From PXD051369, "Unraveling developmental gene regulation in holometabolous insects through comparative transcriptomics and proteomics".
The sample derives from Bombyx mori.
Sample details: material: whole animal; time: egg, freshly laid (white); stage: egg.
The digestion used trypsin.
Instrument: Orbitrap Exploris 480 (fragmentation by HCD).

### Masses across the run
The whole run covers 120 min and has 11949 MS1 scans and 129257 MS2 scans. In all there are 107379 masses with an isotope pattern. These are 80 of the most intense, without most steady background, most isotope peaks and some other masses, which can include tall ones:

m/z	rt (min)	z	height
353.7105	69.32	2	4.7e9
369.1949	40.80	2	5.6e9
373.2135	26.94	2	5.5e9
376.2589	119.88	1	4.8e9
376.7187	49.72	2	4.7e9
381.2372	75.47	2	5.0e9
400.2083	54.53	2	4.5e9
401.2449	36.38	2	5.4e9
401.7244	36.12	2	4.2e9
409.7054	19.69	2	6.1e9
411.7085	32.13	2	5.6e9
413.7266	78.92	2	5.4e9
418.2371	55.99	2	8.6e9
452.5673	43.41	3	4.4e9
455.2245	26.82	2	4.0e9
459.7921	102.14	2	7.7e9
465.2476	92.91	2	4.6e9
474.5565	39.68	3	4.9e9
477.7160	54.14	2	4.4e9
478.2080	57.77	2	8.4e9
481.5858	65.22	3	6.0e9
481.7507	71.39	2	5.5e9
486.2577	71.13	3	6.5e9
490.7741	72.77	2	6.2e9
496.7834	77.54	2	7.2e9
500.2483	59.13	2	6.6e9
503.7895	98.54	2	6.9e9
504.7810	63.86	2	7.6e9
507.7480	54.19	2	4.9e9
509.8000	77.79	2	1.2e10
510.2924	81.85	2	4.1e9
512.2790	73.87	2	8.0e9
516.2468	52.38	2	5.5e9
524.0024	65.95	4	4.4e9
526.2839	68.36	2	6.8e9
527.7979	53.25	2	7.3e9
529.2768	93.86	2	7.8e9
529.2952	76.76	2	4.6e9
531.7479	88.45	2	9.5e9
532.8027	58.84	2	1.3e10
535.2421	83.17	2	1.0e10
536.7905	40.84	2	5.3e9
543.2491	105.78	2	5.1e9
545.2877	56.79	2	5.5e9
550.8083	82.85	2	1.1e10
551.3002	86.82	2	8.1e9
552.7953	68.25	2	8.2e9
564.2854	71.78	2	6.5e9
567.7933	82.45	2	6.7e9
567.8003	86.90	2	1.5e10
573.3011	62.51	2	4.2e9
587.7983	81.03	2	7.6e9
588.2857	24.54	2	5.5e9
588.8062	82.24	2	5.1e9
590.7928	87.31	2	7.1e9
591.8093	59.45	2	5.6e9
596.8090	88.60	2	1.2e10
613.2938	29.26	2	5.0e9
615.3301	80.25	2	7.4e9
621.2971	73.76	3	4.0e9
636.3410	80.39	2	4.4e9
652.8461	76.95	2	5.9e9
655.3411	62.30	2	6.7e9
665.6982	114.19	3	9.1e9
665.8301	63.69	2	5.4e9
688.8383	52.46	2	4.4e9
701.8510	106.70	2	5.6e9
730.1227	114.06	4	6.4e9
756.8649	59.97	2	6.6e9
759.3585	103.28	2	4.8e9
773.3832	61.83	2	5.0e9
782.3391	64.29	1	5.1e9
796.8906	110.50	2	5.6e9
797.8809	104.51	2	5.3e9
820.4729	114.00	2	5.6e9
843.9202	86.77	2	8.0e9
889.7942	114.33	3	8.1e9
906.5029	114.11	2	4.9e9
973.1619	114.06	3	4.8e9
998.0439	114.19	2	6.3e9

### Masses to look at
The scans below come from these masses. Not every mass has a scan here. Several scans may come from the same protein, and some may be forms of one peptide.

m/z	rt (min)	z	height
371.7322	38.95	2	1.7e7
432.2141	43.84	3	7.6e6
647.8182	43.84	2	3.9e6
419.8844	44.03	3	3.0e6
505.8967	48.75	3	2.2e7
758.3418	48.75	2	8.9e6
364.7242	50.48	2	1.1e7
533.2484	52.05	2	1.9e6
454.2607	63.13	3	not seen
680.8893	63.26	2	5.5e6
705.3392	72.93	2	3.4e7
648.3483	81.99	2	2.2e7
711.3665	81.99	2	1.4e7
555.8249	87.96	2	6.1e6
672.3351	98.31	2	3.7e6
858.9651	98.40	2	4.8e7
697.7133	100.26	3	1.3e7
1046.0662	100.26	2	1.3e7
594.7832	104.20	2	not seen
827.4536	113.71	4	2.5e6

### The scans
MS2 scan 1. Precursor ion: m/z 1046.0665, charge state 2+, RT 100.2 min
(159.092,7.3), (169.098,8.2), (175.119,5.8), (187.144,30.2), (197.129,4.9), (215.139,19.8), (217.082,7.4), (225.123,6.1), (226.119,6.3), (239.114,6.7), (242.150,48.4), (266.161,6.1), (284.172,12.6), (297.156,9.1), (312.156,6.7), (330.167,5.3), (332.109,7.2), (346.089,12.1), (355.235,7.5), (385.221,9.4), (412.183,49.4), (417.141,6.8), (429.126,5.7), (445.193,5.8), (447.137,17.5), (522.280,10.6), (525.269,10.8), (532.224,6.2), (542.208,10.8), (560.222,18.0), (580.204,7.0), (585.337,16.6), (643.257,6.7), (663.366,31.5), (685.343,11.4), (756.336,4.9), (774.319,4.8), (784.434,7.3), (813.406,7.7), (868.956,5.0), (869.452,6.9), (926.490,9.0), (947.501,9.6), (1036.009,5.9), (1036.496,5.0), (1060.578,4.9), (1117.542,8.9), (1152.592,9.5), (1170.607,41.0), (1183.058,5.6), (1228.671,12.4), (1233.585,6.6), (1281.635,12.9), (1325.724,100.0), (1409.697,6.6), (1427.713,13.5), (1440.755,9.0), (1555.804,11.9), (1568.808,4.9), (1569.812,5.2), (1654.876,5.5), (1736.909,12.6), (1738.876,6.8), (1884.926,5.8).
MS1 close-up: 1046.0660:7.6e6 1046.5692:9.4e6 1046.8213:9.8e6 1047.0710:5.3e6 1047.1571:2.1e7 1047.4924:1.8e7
Peak assignments: 175.119 is y1 +R | 585.337 is y5 | 784.434 is y7 +AQ | 947.501 is y8 +Y | 1060.578 is y9 +L | 1228.671 is y11 +PA | 1325.724 is y12 +P | 663.366 is y12²⁺ | 1440.755 is y13 +D | 1568.808 is y15 +GA | 1736.909 is y17 +PA | 868.956 is y17²⁺ | 242.150 is b2 +LQ | 355.235 is b3 +L | 225.123 is b2-NH3 | 226.119 is int(PAG) | 297.156 is int(AQP) | 412.183 is int(PAGAD) | 869.452 is y17²⁺ iso1 | 1569.812 is y15 iso1
Peptide candidates:
1. LQLPAGADPPALYAQPALER | 99%
From: long-chain-fatty-acid--CoA ligase (A0A8R2DK44)

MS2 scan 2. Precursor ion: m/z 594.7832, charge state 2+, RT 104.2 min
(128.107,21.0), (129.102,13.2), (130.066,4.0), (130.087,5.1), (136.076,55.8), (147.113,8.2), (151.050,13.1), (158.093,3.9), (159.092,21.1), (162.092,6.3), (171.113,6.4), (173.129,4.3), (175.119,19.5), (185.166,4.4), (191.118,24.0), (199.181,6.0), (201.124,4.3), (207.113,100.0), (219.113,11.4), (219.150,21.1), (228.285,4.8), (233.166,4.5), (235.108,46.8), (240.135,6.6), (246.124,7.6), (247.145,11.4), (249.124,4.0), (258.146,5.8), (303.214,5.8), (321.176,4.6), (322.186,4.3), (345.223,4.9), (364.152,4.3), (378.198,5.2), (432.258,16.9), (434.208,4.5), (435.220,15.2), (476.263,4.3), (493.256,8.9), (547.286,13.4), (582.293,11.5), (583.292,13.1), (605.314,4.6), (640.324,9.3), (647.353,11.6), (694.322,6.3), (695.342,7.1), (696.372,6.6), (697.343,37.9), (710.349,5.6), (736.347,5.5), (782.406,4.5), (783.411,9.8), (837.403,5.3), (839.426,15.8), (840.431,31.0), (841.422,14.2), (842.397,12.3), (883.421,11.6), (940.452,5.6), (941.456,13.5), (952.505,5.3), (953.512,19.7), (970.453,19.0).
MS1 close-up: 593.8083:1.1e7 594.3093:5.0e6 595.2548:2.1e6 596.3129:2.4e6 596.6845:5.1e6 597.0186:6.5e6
Peak assignments: 175.119 is y1 +R | 493.256 is y5 | 640.324 is y6 +F | 697.343 is y7 +G | 883.421 is y8 +W | 970.453 is y9 +S | 219.113 is b2 +AF | 158.093 is y1-NH3 | 191.118 is a2 | 159.092 is immonium W
Peptide candidates:
1. AFSWGFGGFGR | 99%
From: RCC1-like domain-containing protein (101745928, A0A8R2C9M4)
Apparently also in the isolation window: SFLGSLFGGSSK [z=2] - 147.113 is y1 | 235.108 is b2 | 321.176 is y3 | 378.198 is y4 | 435.220 is y5 | 582.293 is y6 | 782.406 is y8 | 839.426 is y9

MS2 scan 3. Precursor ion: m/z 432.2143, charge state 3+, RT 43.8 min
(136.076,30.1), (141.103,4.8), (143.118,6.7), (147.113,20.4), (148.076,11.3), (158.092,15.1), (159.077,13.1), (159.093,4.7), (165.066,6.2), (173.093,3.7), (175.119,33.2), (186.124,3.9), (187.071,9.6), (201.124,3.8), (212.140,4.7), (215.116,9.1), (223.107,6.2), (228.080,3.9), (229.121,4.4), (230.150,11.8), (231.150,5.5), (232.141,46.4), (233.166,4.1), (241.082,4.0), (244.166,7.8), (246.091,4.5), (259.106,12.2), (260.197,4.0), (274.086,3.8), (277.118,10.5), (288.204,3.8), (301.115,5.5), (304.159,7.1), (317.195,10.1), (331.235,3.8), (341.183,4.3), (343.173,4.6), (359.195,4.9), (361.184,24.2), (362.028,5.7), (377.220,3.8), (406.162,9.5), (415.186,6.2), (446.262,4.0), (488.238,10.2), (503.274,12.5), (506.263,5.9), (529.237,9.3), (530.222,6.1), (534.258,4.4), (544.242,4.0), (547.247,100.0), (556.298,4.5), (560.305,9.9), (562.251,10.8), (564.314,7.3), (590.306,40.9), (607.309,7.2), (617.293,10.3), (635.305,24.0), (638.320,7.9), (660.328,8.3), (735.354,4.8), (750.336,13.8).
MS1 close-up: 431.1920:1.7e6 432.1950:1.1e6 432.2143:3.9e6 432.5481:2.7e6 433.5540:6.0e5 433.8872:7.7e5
Peak assignments: 175.119 is y1 +R | 232.141 is y2 +G | 361.184 is y3 +E | 547.247 is y5 +DA | 660.328 is y6 +I | 230.150 is b2 +TK | 359.195 is b3 +E | 488.238 is b4 +E | 635.305 is b5 +F | 158.092 is y1-NH3 | 215.116 is y2-NH3 | 343.173 is y3-H2O | 529.237 is y5-H2O | 530.222 is y5-NH3 | 212.140 is b2-H2O | 341.183 is b3-H2O | 617.293 is b5-H2O | 607.309 is a5 | 159.077 is int(DA-CO) | 187.071 is int(DA) | 201.124 is int(ID-CO) | 229.121 is int(ID) | 259.106 is int(EF-H2O) | 277.118 is int(EF) | 406.162 is int(EEF) | 534.258 is int(KEEF)
Peptide candidates:
1. TKEEFIDAEGR | 99%
From: long-chain-fatty-acid--CoA ligase (A0A8R2DK44)

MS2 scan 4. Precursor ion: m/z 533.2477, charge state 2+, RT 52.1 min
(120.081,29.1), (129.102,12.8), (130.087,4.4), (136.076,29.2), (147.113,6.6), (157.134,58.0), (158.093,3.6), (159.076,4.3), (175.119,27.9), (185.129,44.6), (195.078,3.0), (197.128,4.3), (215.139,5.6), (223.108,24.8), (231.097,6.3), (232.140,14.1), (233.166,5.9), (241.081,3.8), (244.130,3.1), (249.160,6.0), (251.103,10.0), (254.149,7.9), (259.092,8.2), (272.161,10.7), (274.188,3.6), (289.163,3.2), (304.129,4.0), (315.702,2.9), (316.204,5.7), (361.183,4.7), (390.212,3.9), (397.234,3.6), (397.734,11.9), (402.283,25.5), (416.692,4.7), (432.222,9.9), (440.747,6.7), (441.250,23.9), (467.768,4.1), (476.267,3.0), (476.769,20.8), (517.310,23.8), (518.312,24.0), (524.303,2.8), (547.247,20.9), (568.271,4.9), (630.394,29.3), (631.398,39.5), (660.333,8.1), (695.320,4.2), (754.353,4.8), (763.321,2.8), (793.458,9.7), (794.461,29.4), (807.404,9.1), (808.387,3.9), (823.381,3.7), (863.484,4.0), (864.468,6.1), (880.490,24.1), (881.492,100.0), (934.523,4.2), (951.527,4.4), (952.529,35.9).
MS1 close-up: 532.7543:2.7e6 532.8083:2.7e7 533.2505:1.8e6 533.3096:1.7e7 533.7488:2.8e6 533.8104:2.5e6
Relative to scan 3, the neutral mass is about 229.14 Da lighter. The peaks in common include that scan's y1, y2, y3, y5 and y6. Shifted by that mass: scan 3's b4 to 259.092 (b2 here).
Peak assignments: 175.119 is y1 +R | 232.140 is y2 +G | 361.183 is y3 +E | 432.222 is y4 +A | 547.247 is y5 +D | 660.333 is y6 +I | 807.404 is y7 +F | 259.092 is b2 +EE | 158.093 is y1-NH3 | 241.081 is b2-H2O | 231.097 is a2 | 120.081 is immonium F
Peptide candidates:
1. EEFIDAEGR | 99%
From: long-chain-fatty-acid--CoA ligase (A0A8R2DK44)
Apparently also in the isolation window: LASYLDKVR [z=2] - 185.129 is b2 | 272.161 is b3 | 274.188 is y2 | 402.283 is y3 | 517.310 is y4 | 630.394 is y5 | 793.458 is y6 | 880.490 is y7 | 951.527 is y8

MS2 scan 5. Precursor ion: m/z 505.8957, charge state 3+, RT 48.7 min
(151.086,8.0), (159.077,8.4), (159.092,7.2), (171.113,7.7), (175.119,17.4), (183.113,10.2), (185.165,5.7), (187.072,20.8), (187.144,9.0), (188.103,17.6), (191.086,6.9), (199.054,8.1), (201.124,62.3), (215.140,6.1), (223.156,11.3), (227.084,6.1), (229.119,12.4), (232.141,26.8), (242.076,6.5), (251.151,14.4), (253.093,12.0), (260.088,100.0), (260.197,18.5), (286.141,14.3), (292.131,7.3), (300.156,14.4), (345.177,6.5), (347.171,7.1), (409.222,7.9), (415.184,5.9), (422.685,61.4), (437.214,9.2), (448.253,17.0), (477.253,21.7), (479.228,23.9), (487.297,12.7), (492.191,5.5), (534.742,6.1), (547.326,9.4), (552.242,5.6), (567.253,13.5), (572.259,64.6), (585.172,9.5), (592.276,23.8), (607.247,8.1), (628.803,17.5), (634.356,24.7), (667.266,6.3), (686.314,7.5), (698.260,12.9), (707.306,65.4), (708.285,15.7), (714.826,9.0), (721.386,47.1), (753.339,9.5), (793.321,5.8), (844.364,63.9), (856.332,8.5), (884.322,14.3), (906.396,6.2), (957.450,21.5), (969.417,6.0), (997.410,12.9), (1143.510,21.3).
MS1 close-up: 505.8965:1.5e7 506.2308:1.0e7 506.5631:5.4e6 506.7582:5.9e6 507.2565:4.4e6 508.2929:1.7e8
Peak assignments: 260.197 is y2 +IK | 477.253 is y4 +GC[Carbamidomethyl] | 592.276 is y5 +D | 707.306 is y6 +D | 844.364 is y7 +H | 422.685 is y7²⁺ | 957.450 is y8 +L | 479.228 is y8²⁺ | 1143.510 is y10 +GE | 572.259 is y10²⁺ | 628.803 is y11²⁺ +I | 686.314 is y12²⁺ +D | 714.826 is y13²⁺ +G | 260.088 is b3 +SGD | 534.742 is y9-H2O²⁺ | 242.076 is b3-H2O | 906.396 is b9-H2O | 159.077 is int(GE-CO) | 171.113 is int(IG) | 187.072 is int(GE) | 201.124 is int(DI-CO) | 223.156 is int(LH-CO) | 229.119 is int(DI) | 251.151 is int(LH) | 253.093 is int(HD) | 286.141 is int(GDI) | 300.156 is int(IGE) | 415.184 is int(DIGE) | 437.214 is int(GELH)
Peptide candidates:
1. SGDIGELHDDGC[Carbamidomethyl]IK | 99%
From: long-chain-fatty-acid--CoA ligase (A0A8R2DK44)

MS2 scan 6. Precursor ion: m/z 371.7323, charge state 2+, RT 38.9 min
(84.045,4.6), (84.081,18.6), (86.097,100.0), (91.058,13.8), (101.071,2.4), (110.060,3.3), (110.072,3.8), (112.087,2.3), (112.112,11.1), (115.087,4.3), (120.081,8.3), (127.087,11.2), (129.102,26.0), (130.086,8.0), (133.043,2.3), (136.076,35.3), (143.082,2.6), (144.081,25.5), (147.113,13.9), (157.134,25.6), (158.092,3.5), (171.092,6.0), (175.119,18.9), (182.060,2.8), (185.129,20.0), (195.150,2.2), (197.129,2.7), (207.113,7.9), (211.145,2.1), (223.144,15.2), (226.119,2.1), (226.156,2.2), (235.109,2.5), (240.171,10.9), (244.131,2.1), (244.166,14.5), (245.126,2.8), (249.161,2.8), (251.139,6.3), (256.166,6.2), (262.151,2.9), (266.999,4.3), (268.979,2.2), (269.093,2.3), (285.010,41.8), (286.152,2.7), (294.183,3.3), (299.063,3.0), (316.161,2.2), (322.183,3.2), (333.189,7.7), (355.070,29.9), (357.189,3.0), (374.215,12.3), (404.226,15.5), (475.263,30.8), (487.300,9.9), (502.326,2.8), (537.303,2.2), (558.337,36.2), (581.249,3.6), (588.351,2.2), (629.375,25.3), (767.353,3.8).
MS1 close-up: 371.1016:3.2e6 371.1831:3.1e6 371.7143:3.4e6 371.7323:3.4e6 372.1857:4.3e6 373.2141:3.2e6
Peak assignments: 175.119 is y1 +R | 374.215 is y3 +AQ | 487.300 is y4 +L | 558.337 is y5 +A | 629.375 is y6 +A | 185.129 is b2 +LA | 256.166 is b3 +A | 158.092 is y1-NH3 | 286.152 is y2-NH3 | 357.189 is y3-NH3 | 157.134 is a2 | 84.045 is immonium Q-NH3 | 86.097 is immonium L/I | 101.071 is immonium Q | 112.087 is immonium R-NH3
Peptide candidates:
1. LAALAQR | 80%
From: long-chain-fatty-acid--CoA ligase (A0A8R2DK44), if the peptide is right

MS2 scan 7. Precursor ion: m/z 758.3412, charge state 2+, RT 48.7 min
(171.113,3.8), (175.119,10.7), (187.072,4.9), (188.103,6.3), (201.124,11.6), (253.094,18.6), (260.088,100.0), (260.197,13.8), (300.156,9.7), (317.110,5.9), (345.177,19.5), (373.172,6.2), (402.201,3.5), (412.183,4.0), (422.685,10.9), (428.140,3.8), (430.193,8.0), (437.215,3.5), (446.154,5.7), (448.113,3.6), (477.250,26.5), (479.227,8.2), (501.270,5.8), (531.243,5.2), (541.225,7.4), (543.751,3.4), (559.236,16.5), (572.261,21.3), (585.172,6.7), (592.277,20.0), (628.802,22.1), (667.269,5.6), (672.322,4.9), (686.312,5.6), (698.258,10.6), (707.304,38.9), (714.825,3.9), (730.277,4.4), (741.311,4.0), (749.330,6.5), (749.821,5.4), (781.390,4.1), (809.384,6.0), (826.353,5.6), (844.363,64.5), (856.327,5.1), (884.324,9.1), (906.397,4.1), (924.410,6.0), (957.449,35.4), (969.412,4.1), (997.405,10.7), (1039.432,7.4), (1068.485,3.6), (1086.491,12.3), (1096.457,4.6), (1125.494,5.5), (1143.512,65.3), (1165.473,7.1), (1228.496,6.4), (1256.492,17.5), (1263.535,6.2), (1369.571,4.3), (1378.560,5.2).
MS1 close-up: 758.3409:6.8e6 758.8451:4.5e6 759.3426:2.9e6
Same neutral mass as scan 5, in a different charge state and at about the same time. Shared peaks include that scan's y7²⁺, y8, y8²⁺, y10, y10²⁺, y11²⁺, y12²⁺ and y13²⁺.
Peak assignments: 260.197 is y2 +IK | 477.250 is y4 +GC[Carbamidomethyl] | 592.277 is y5 +D | 707.304 is y6 +D | 844.363 is y7 +H | 422.685 is y7²⁺ | 957.449 is y8 +L | 479.227 is y8²⁺ | 1086.491 is y9 +E | 543.751 is y9²⁺ | 1143.512 is y10 +G | 572.261 is y10²⁺ | 628.802 is y11²⁺ +I | 686.312 is y12²⁺ +D | 714.825 is y13²⁺ +G | 260.088 is b3 +SGD | 373.172 is b4 +I | 430.193 is b5 +G | 559.236 is b6 +E | 672.322 is b7 +L | 809.384 is b8 +H | 924.410 is b9 +D | 1039.432 is b10 +D | 1096.457 is b11 +G | 1256.492 is b12 +C[Carbamidomethyl] | 1369.571 is b13 +I | 826.353 is y7-H2O | 1068.485 is y9-H2O | 1125.494 is y10-H2O | 412.183 is b5-H2O | 541.225 is b6-H2O | 906.397 is b9-H2O | 345.177 is a4 | 402.201 is a5 | 531.243 is a6 | 781.390 is a8 | 1228.496 is a12 | 749.330 is precursor-H2O²⁺ | 171.113 is int(IG) | 187.072 is int(GE) | 253.094 is int(HD) | 300.156 is int(IGE) | 437.215 is int(GELH) | 448.113 is int(DDGC[Carbamidomethyl])
Peptide candidates:
1. SGDIGELHDDGC[Carbamidomethyl]IK | 99%
From: long-chain-fatty-acid--CoA ligase (A0A8R2DK44)

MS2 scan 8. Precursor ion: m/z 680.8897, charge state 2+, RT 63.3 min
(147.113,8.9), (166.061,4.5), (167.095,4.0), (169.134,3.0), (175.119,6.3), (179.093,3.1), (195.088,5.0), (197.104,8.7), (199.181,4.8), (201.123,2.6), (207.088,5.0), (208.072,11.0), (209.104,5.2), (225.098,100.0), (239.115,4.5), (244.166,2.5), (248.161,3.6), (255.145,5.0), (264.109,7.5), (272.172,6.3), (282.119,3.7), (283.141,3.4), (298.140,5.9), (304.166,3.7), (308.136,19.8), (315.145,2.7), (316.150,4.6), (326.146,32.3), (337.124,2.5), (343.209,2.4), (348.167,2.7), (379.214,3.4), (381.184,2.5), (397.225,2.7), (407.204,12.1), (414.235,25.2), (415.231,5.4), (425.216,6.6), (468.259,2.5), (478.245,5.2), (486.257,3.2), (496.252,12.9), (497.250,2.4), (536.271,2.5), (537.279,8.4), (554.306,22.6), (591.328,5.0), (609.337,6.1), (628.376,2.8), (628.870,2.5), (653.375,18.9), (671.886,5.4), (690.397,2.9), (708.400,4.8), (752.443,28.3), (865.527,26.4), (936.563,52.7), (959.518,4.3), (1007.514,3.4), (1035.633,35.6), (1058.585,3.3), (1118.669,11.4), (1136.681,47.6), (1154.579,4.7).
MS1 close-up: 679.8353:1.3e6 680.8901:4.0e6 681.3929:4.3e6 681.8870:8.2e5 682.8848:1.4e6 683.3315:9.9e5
Peak assignments: 175.119 is y1 +R | 272.172 is y2 +P | 343.209 is y3 +A | 554.306 is y5 +PN | 653.375 is y6 +V | 752.443 is y7 +V | 865.527 is y8 +L | 936.563 is y9 +A | 1035.633 is y10 +V | 1136.681 is y11 +T | 225.098 is b2 +SH | 326.146 is b3 +T | 425.216 is b4 +V | 496.252 is b5 +A | 609.337 is b6 +L | 708.400 is b7 +V | 255.145 is y2-NH3 | 537.279 is y5-NH3 | 1118.669 is y11-H2O | 207.088 is b2-H2O | 308.136 is b3-H2O | 407.204 is b4-H2O | 478.245 is b5-H2O | 591.328 is b6-H2O | 690.397 is b7-H2O | 197.104 is a2 | 468.259 is a5 | 671.886 is precursor-H2O²⁺ | 201.123 is int(TV) | 239.115 is int(HT) | 283.141 is int(PNA)
Peptide candidates:
1. SHTVALVVPNAPR | 99%
From: long-chain-fatty-acid--CoA ligase (A0A8R2DK44)

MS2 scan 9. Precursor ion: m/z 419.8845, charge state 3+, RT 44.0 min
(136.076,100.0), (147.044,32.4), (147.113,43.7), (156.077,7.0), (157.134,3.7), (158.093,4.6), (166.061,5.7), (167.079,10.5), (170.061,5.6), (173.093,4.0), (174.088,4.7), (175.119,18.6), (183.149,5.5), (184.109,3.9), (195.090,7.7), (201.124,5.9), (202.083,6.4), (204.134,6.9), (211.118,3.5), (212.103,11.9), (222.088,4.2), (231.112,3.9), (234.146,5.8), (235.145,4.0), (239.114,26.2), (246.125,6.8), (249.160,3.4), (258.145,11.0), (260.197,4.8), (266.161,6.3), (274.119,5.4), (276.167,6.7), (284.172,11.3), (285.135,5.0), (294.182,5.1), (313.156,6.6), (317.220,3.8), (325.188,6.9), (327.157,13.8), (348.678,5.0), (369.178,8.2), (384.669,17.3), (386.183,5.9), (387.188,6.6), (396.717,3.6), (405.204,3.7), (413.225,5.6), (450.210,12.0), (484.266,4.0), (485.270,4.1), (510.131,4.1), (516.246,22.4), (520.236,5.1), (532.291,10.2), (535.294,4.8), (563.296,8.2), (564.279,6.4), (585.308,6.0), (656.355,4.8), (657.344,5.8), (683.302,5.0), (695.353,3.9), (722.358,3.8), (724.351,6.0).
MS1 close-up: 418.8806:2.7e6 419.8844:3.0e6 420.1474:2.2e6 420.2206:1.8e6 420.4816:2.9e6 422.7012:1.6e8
Peak assignments: 147.113 is y1 +K | 284.172 is y2 +H | 532.291 is y4 +TF | 695.353 is y5 +Y | 239.114 is b2 +TH | 450.210 is b4 +PN | 563.296 is b5 +L | 266.161 is y2-H2O | 405.204 is b7-H2O²⁺ | 211.118 is a2 | 325.188 is int(PNL) | 386.183 is int(TFH) | 136.076 is immonium Y
Peptide candidates:
1. THPNLYTFHK | 99%
From: RCC1-like domain-containing protein (101745928, A0A8R2C9M4)

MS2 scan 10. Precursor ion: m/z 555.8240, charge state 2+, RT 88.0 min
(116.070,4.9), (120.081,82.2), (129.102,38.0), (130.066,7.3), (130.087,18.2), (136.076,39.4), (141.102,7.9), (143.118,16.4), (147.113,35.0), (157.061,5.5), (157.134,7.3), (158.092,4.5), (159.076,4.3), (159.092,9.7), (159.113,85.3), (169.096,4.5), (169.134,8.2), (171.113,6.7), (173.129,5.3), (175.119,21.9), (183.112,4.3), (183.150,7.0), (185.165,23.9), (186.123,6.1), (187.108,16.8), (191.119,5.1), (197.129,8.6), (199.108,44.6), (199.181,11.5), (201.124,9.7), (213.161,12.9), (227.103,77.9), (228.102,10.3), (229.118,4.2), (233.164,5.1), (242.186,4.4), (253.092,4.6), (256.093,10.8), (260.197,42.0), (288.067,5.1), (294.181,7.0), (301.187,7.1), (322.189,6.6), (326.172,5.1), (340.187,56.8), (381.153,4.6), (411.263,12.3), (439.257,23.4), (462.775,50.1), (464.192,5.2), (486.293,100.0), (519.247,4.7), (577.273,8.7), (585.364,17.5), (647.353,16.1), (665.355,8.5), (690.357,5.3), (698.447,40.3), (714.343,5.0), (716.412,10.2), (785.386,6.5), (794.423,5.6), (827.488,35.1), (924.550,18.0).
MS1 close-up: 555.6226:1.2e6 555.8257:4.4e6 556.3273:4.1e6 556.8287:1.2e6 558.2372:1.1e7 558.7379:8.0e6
Peak assignments: 147.113 is y1 +K | 260.197 is y2 +L | 486.293 is y4 +PE | 585.364 is y5 +V | 698.447 is y6 +L | 827.488 is y7 +E | 924.550 is y8 +P | 462.775 is y8²⁺ | 187.108 is b2 +SV | 129.102 is y1-H2O | 130.087 is y1-NH3 | 242.186 is y2-H2O | 169.096 is b2-H2O | 159.113 is a2 | 326.172 is int(VPE) | 340.187 is int(PEL) | 439.257 is int(VPEL) | 665.355 is int(PELVPE)
Peptide candidates:
1. SVPELVPELK | 98%
From: RCC1-like domain-containing protein (101745928, A0A8R2C9M4)

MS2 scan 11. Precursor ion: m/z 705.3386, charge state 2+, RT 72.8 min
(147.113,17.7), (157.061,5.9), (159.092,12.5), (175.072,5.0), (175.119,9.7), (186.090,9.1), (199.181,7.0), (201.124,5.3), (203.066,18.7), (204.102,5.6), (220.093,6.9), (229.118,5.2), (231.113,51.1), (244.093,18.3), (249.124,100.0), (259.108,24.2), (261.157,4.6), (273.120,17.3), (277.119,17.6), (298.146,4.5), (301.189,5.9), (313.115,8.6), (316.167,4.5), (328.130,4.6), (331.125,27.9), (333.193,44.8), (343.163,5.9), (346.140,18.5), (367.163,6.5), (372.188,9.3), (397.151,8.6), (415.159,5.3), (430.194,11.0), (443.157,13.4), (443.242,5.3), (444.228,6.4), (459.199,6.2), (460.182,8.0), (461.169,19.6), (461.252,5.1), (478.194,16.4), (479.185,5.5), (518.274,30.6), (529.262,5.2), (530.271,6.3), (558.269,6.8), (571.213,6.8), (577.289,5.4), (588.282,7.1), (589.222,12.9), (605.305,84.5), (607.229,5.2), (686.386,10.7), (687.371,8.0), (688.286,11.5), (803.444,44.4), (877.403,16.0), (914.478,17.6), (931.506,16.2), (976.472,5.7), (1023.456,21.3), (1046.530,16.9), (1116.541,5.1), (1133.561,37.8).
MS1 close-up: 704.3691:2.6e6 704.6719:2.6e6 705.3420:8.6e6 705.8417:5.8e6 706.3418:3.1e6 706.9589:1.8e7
Peak assignments: 147.113 is y1 +K | 333.193 is y2 +W | 461.252 is y3 +Q | 518.274 is y4 +G | 605.305 is y5 +S | 803.444 is y7 +VV | 931.506 is y8 +Q | 1046.530 is y9 +D | 1133.561 is y10 +S | 277.119 is b2 +EF | 316.167 is y2-NH3 | 443.242 is y3-H2O | 444.228 is y3-NH3 | 588.282 is y5-NH3 | 914.478 is y8-NH3 | 1116.541 is y10-NH3 | 259.108 is b2-H2O | 346.140 is b3-H2O | 461.169 is b4-H2O | 589.222 is b5-H2O | 249.124 is a2 | 175.072 is int(SD-CO) | 203.066 is int(SD) | 244.093 is int(DQ) | 273.120 is int(SGQ) | 313.115 is int(SDQ-H2O) | 331.125 is int(SDQ) | 343.163 is int(DQV) | 372.188 is int(VSGQ) | 430.194 is int(SDQV) | 459.199 is int(SGQW) | 478.194 is int(FSDQ) | 159.092 is immonium W
Peptide candidates:
1. EFSDQVVSGQWK | 99%
From: Glucose-6-phosphate isomerase (778462, Q2F5I6)

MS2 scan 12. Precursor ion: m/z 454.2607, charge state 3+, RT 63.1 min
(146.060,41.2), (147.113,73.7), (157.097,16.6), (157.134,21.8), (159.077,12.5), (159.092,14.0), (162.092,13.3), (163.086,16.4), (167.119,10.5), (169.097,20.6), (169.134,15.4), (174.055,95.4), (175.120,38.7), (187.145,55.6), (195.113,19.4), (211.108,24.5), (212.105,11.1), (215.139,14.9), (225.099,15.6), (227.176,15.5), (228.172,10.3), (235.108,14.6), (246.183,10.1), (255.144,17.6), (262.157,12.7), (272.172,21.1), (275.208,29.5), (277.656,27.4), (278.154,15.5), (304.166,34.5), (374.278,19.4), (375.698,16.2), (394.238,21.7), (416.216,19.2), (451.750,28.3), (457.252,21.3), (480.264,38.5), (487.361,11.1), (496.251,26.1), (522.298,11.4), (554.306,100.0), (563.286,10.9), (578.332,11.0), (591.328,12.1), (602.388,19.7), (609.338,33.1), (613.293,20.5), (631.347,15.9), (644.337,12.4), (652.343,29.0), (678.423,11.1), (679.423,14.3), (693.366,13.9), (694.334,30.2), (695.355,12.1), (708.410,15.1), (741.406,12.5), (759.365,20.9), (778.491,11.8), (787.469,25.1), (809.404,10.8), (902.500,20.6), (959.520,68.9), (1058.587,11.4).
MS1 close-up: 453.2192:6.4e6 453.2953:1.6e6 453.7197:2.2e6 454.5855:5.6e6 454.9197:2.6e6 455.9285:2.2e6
The same neutral mass as scan 8, in a different charge state and at about the same time. Recurring here: scan 8's b2, b5, b6, b7, y1, y2 and y5.
Peak assignments: 175.120 is y1 +R | 272.172 is y2 +P | 457.252 is y4 +NA | 554.306 is y5 +P | 277.656 is y5²⁺ | 225.099 is b2 +SH | 496.251 is b5 +TVA | 609.338 is b6 +L | 708.410 is b7 +V | 255.144 is y2-NH3 | 591.328 is b6-H2O
Peptide candidates:
1. SHTVALVVPNAPR | 99%
From: long-chain-fatty-acid--CoA ligase (A0A8R2DK44)

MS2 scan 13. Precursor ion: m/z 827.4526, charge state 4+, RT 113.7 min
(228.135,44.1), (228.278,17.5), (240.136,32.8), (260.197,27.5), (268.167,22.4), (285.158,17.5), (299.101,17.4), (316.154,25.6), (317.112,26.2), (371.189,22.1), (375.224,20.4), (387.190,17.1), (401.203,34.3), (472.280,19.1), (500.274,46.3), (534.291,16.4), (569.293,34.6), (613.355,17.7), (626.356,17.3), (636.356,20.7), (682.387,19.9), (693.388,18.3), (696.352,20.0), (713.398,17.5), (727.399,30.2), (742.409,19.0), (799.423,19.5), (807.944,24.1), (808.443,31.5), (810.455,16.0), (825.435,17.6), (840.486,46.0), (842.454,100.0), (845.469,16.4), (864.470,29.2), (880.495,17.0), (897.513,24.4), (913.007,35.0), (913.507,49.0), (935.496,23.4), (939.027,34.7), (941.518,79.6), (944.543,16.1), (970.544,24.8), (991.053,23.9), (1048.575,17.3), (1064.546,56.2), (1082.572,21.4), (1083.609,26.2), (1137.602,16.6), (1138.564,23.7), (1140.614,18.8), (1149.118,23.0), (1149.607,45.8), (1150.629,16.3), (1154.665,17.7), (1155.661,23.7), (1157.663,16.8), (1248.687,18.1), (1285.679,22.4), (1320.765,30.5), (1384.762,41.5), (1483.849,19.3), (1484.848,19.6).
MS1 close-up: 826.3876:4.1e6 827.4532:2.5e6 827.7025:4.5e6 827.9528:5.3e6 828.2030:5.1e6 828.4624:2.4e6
Peak assignments: 260.197 is y2 +LK | 842.454 is y7 | 970.544 is y8 +K | 1154.665 is y10 +AL | 1384.762 is y12 +TE | 1483.849 is y13 +V | 742.409 is y13²⁺ | 807.944 is y14²⁺ +M | 864.470 is y15²⁺ +L | 913.007 is y16²⁺ +P | 941.518 is y17²⁺ +G | 991.053 is y18²⁺ +V | 1048.575 is y19²⁺ +D | 1149.118 is y22²⁺ +GGS | 401.203 is b4 | 500.274 is b5 +V | 613.355 is b6 +I | 727.399 is b7 +N | 840.486 is b8 +I | 897.513 is b9 +G | 825.435 is y7-NH3 | 799.423 is y14-NH3²⁺ | 268.167 is b3-H2O | 880.495 is b9-NH3 | 472.280 is a5 | 228.135 is int(IN) | 285.158 is int(NIG) | 316.154 is int(TDV) | 317.112 is int(GGSD) | 696.352 is int(PYANHL) | 808.443 is y14²⁺ iso1 | 913.507 is y16²⁺ iso1 | 1155.661 is y10 iso1 | 1484.848 is y13 iso1
Peptide candidates:
1. AITDVINIGIGGSDVGPLMVTEALKPYANHLK | 99%
From: Glucose-6-phosphate isomerase (778462, Q2F5I6)

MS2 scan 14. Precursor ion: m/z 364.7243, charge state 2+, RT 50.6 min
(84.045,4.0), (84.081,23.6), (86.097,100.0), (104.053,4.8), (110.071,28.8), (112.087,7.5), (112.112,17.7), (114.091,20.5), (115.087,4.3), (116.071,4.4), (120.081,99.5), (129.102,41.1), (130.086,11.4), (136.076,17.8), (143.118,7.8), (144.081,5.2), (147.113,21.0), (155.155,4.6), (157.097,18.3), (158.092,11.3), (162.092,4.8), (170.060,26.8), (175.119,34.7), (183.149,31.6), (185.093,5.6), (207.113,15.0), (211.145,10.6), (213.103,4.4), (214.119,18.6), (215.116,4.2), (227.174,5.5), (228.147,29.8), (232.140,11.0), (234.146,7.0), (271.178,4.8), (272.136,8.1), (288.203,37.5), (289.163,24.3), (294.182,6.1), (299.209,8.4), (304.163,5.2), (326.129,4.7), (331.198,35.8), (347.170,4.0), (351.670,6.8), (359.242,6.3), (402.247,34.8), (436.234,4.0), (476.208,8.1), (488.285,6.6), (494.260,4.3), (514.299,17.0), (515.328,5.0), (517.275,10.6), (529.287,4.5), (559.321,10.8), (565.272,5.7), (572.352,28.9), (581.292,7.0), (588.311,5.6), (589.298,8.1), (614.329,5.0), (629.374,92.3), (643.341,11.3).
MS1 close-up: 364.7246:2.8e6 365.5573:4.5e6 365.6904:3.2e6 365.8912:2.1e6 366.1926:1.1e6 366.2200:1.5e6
Peak assignments: 175.119 is y1 +R | 232.140 is y2 +G | 289.163 is y3 +G | 402.247 is y4 +L | 515.328 is y5 +L | 572.352 is y6 +G | 629.374 is y7 +G | 157.097 is b2 +VG | 214.119 is b3 +G | 158.092 is y1-NH3 | 215.116 is y2-NH3 | 272.136 is y3-NH3 | 129.102 is a2 | 86.097 is immonium L/I | 112.087 is immonium R-NH3
Peptide candidates:
1. VGGLLGGR | 99%
From: long-chain-fatty-acid--CoA ligase (A0A8R2DK44)

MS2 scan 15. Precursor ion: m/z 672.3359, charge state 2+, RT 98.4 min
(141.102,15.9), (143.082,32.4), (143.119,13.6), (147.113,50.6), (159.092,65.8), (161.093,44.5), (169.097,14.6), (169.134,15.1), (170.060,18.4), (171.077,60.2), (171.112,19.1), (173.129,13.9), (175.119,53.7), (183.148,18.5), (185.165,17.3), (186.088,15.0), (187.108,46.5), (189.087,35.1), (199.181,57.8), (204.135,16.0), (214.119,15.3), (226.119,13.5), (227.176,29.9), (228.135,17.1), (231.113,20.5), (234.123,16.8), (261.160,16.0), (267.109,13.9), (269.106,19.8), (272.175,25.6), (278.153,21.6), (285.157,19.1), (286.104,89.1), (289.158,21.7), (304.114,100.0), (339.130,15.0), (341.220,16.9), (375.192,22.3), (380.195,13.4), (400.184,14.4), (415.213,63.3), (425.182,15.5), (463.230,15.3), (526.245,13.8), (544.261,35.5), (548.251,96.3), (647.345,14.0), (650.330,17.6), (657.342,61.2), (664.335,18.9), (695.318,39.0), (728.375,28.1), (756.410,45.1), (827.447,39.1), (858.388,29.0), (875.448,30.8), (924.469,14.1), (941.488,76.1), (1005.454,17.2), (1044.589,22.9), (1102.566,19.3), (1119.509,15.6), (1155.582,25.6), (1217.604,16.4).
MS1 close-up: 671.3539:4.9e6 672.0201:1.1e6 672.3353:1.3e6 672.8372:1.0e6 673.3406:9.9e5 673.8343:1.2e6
Peak assignments: 147.113 is y1 +K | 278.153 is y2 +M | 415.213 is y3 +H | 544.261 is y4 +E | 657.342 is y5 +L | 756.410 is y6 +V | 827.447 is y7 +A | 941.488 is y8 +N | 1155.582 is y10 +DV | 189.087 is b2 +ST | 304.114 is b3 +D | 526.245 is y4-H2O | 924.469 is y8-NH3 | 171.077 is b2-H2O | 286.104 is b3-H2O | 161.093 is a2 | 143.119 is int(AV-CO) | 171.112 is int(AV) | 186.088 is int(NA) | 214.119 is int(VN) | 267.109 is int(EH) | 269.106 is int(HM) | 285.157 is int(VNA) | 380.195 is int(LEH) | 400.184 is int(DVNA)
Peptide candidates:
1. STDVNAVLEHMK | 99%
From: Glucose-6-phosphate isomerase (778462, Q2F5I6)

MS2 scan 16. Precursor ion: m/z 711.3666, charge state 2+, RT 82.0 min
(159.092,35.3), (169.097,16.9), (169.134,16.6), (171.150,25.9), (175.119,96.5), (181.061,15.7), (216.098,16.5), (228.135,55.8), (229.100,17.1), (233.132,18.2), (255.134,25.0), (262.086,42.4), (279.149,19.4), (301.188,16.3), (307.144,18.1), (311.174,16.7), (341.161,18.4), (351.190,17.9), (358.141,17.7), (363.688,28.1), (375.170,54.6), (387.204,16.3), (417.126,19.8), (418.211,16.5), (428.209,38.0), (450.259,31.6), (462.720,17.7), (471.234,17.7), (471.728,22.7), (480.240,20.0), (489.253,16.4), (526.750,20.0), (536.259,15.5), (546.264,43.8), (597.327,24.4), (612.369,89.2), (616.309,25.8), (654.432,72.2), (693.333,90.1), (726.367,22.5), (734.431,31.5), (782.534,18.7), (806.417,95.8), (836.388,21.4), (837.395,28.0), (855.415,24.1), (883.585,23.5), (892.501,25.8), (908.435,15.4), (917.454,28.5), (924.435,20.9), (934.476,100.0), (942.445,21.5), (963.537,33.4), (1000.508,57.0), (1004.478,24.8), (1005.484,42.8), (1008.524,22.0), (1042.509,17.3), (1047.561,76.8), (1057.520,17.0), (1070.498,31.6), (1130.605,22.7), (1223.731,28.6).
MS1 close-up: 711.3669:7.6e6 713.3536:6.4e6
Peak assignments: 175.119 is y1 +R | 546.264 is y4 +QQD | 693.333 is y5 +F | 806.417 is y6 +L | 934.476 is y7 +Q | 1047.561 is y8 +L | 228.135 is b2 +IN | 375.170 is b3 +M[Oxidation] | 616.309 is b5 +LQ | 917.454 is y7-NH3 | 1130.605 is y9-CH4SO | 311.174 is b3-CH4SO | 358.141 is b3-NH3
Peptide candidates:
1. INM[Oxidation]LQLFQQDR | 99%
From: Glucose-6-phosphate isomerase (778462, Q2F5I6)
Apparently also in the isolation window: RGHVFEESQVAGTPMFIVK [z=3] - 351.190 is b3 | 450.259 is b4 | 597.327 is b5 | 726.367 is b6 | 734.431 is y6 | 855.415 is b7 | 892.501 is y8 | 942.445 is b8 | 963.537 is y9 | 1070.498 is b9

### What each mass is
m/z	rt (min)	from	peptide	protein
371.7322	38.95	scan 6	LAALAQR (uncertain)	long-chain-fatty-acid--CoA ligase (A0A8R2DK44), if the peptide is right
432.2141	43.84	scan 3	TKEEFIDAEGR	long-chain-fatty-acid--CoA ligase (A0A8R2DK44)
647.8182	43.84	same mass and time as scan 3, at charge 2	TKEEFIDAEGR	long-chain-fatty-acid--CoA ligase (A0A8R2DK44)
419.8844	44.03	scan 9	THPNLYTFHK	RCC1-like domain-containing protein (A0A8R2C9M4)
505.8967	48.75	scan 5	SGDIGELHDDGC[Carbamidomethyl]IK	long-chain-fatty-acid--CoA ligase (A0A8R2DK44)
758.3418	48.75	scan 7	SGDIGELHDDGC[Carbamidomethyl]IK	long-chain-fatty-acid--CoA ligase (A0A8R2DK44)
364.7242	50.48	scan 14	VGGLLGGR	long-chain-fatty-acid--CoA ligase (A0A8R2DK44)
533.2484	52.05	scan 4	EEFIDAEGR	long-chain-fatty-acid--CoA ligase (A0A8R2DK44)
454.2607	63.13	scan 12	SHTVALVVPNAPR	long-chain-fatty-acid--CoA ligase (A0A8R2DK44)
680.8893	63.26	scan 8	SHTVALVVPNAPR	long-chain-fatty-acid--CoA ligase (A0A8R2DK44)
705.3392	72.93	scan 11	EFSDQVVSGQWK	Glucose-6-phosphate isomerase (Q2F5I6)
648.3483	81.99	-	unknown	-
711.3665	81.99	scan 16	INM[Oxidation]LQLFQQDR	Glucose-6-phosphate isomerase (Q2F5I6)
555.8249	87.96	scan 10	SVPELVPELK	RCC1-like domain-containing protein (A0A8R2C9M4)
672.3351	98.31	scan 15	STDVNAVLEHMK	Glucose-6-phosphate isomerase (Q2F5I6)
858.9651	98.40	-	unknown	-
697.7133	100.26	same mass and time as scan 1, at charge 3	LQLPAGADPPALYAQPALER	long-chain-fatty-acid--CoA ligase (A0A8R2DK44)
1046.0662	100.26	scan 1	LQLPAGADPPALYAQPALER	long-chain-fatty-acid--CoA ligase (A0A8R2DK44)
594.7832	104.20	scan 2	AFSWGFGGFGR	RCC1-like domain-containing protein (A0A8R2C9M4)
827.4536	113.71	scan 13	AITDVINIGIGGSDVGPLMVTEALKPYANHLK	Glucose-6-phosphate isomerase (Q2F5I6)

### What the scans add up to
- Scans 1, 3, 4, 5, 7, 8, 12 and 14: 6 peptides of long-chain-fatty-acid--CoA ligase (A0A8R2DK44). These scans cover residues 448-455, 557-567, 572-585, 629-641 and 649-668 of its 731 residues. Scan 6 may belong here too.
- Scans 2, 9 and 10: 3 peptides of RCC1-like domain-containing protein (101745928, A0A8R2C9M4). These scans cover residues 97-106, 153-162 and 313-323 of its 480 residues.
- Scans 11, 13, 15 and 16: 4 peptides of Glucose-6-phosphate isomerase (778462, Q2F5I6). These scans cover residues 27-37, 123-146 and 152-183 of its 556 residues.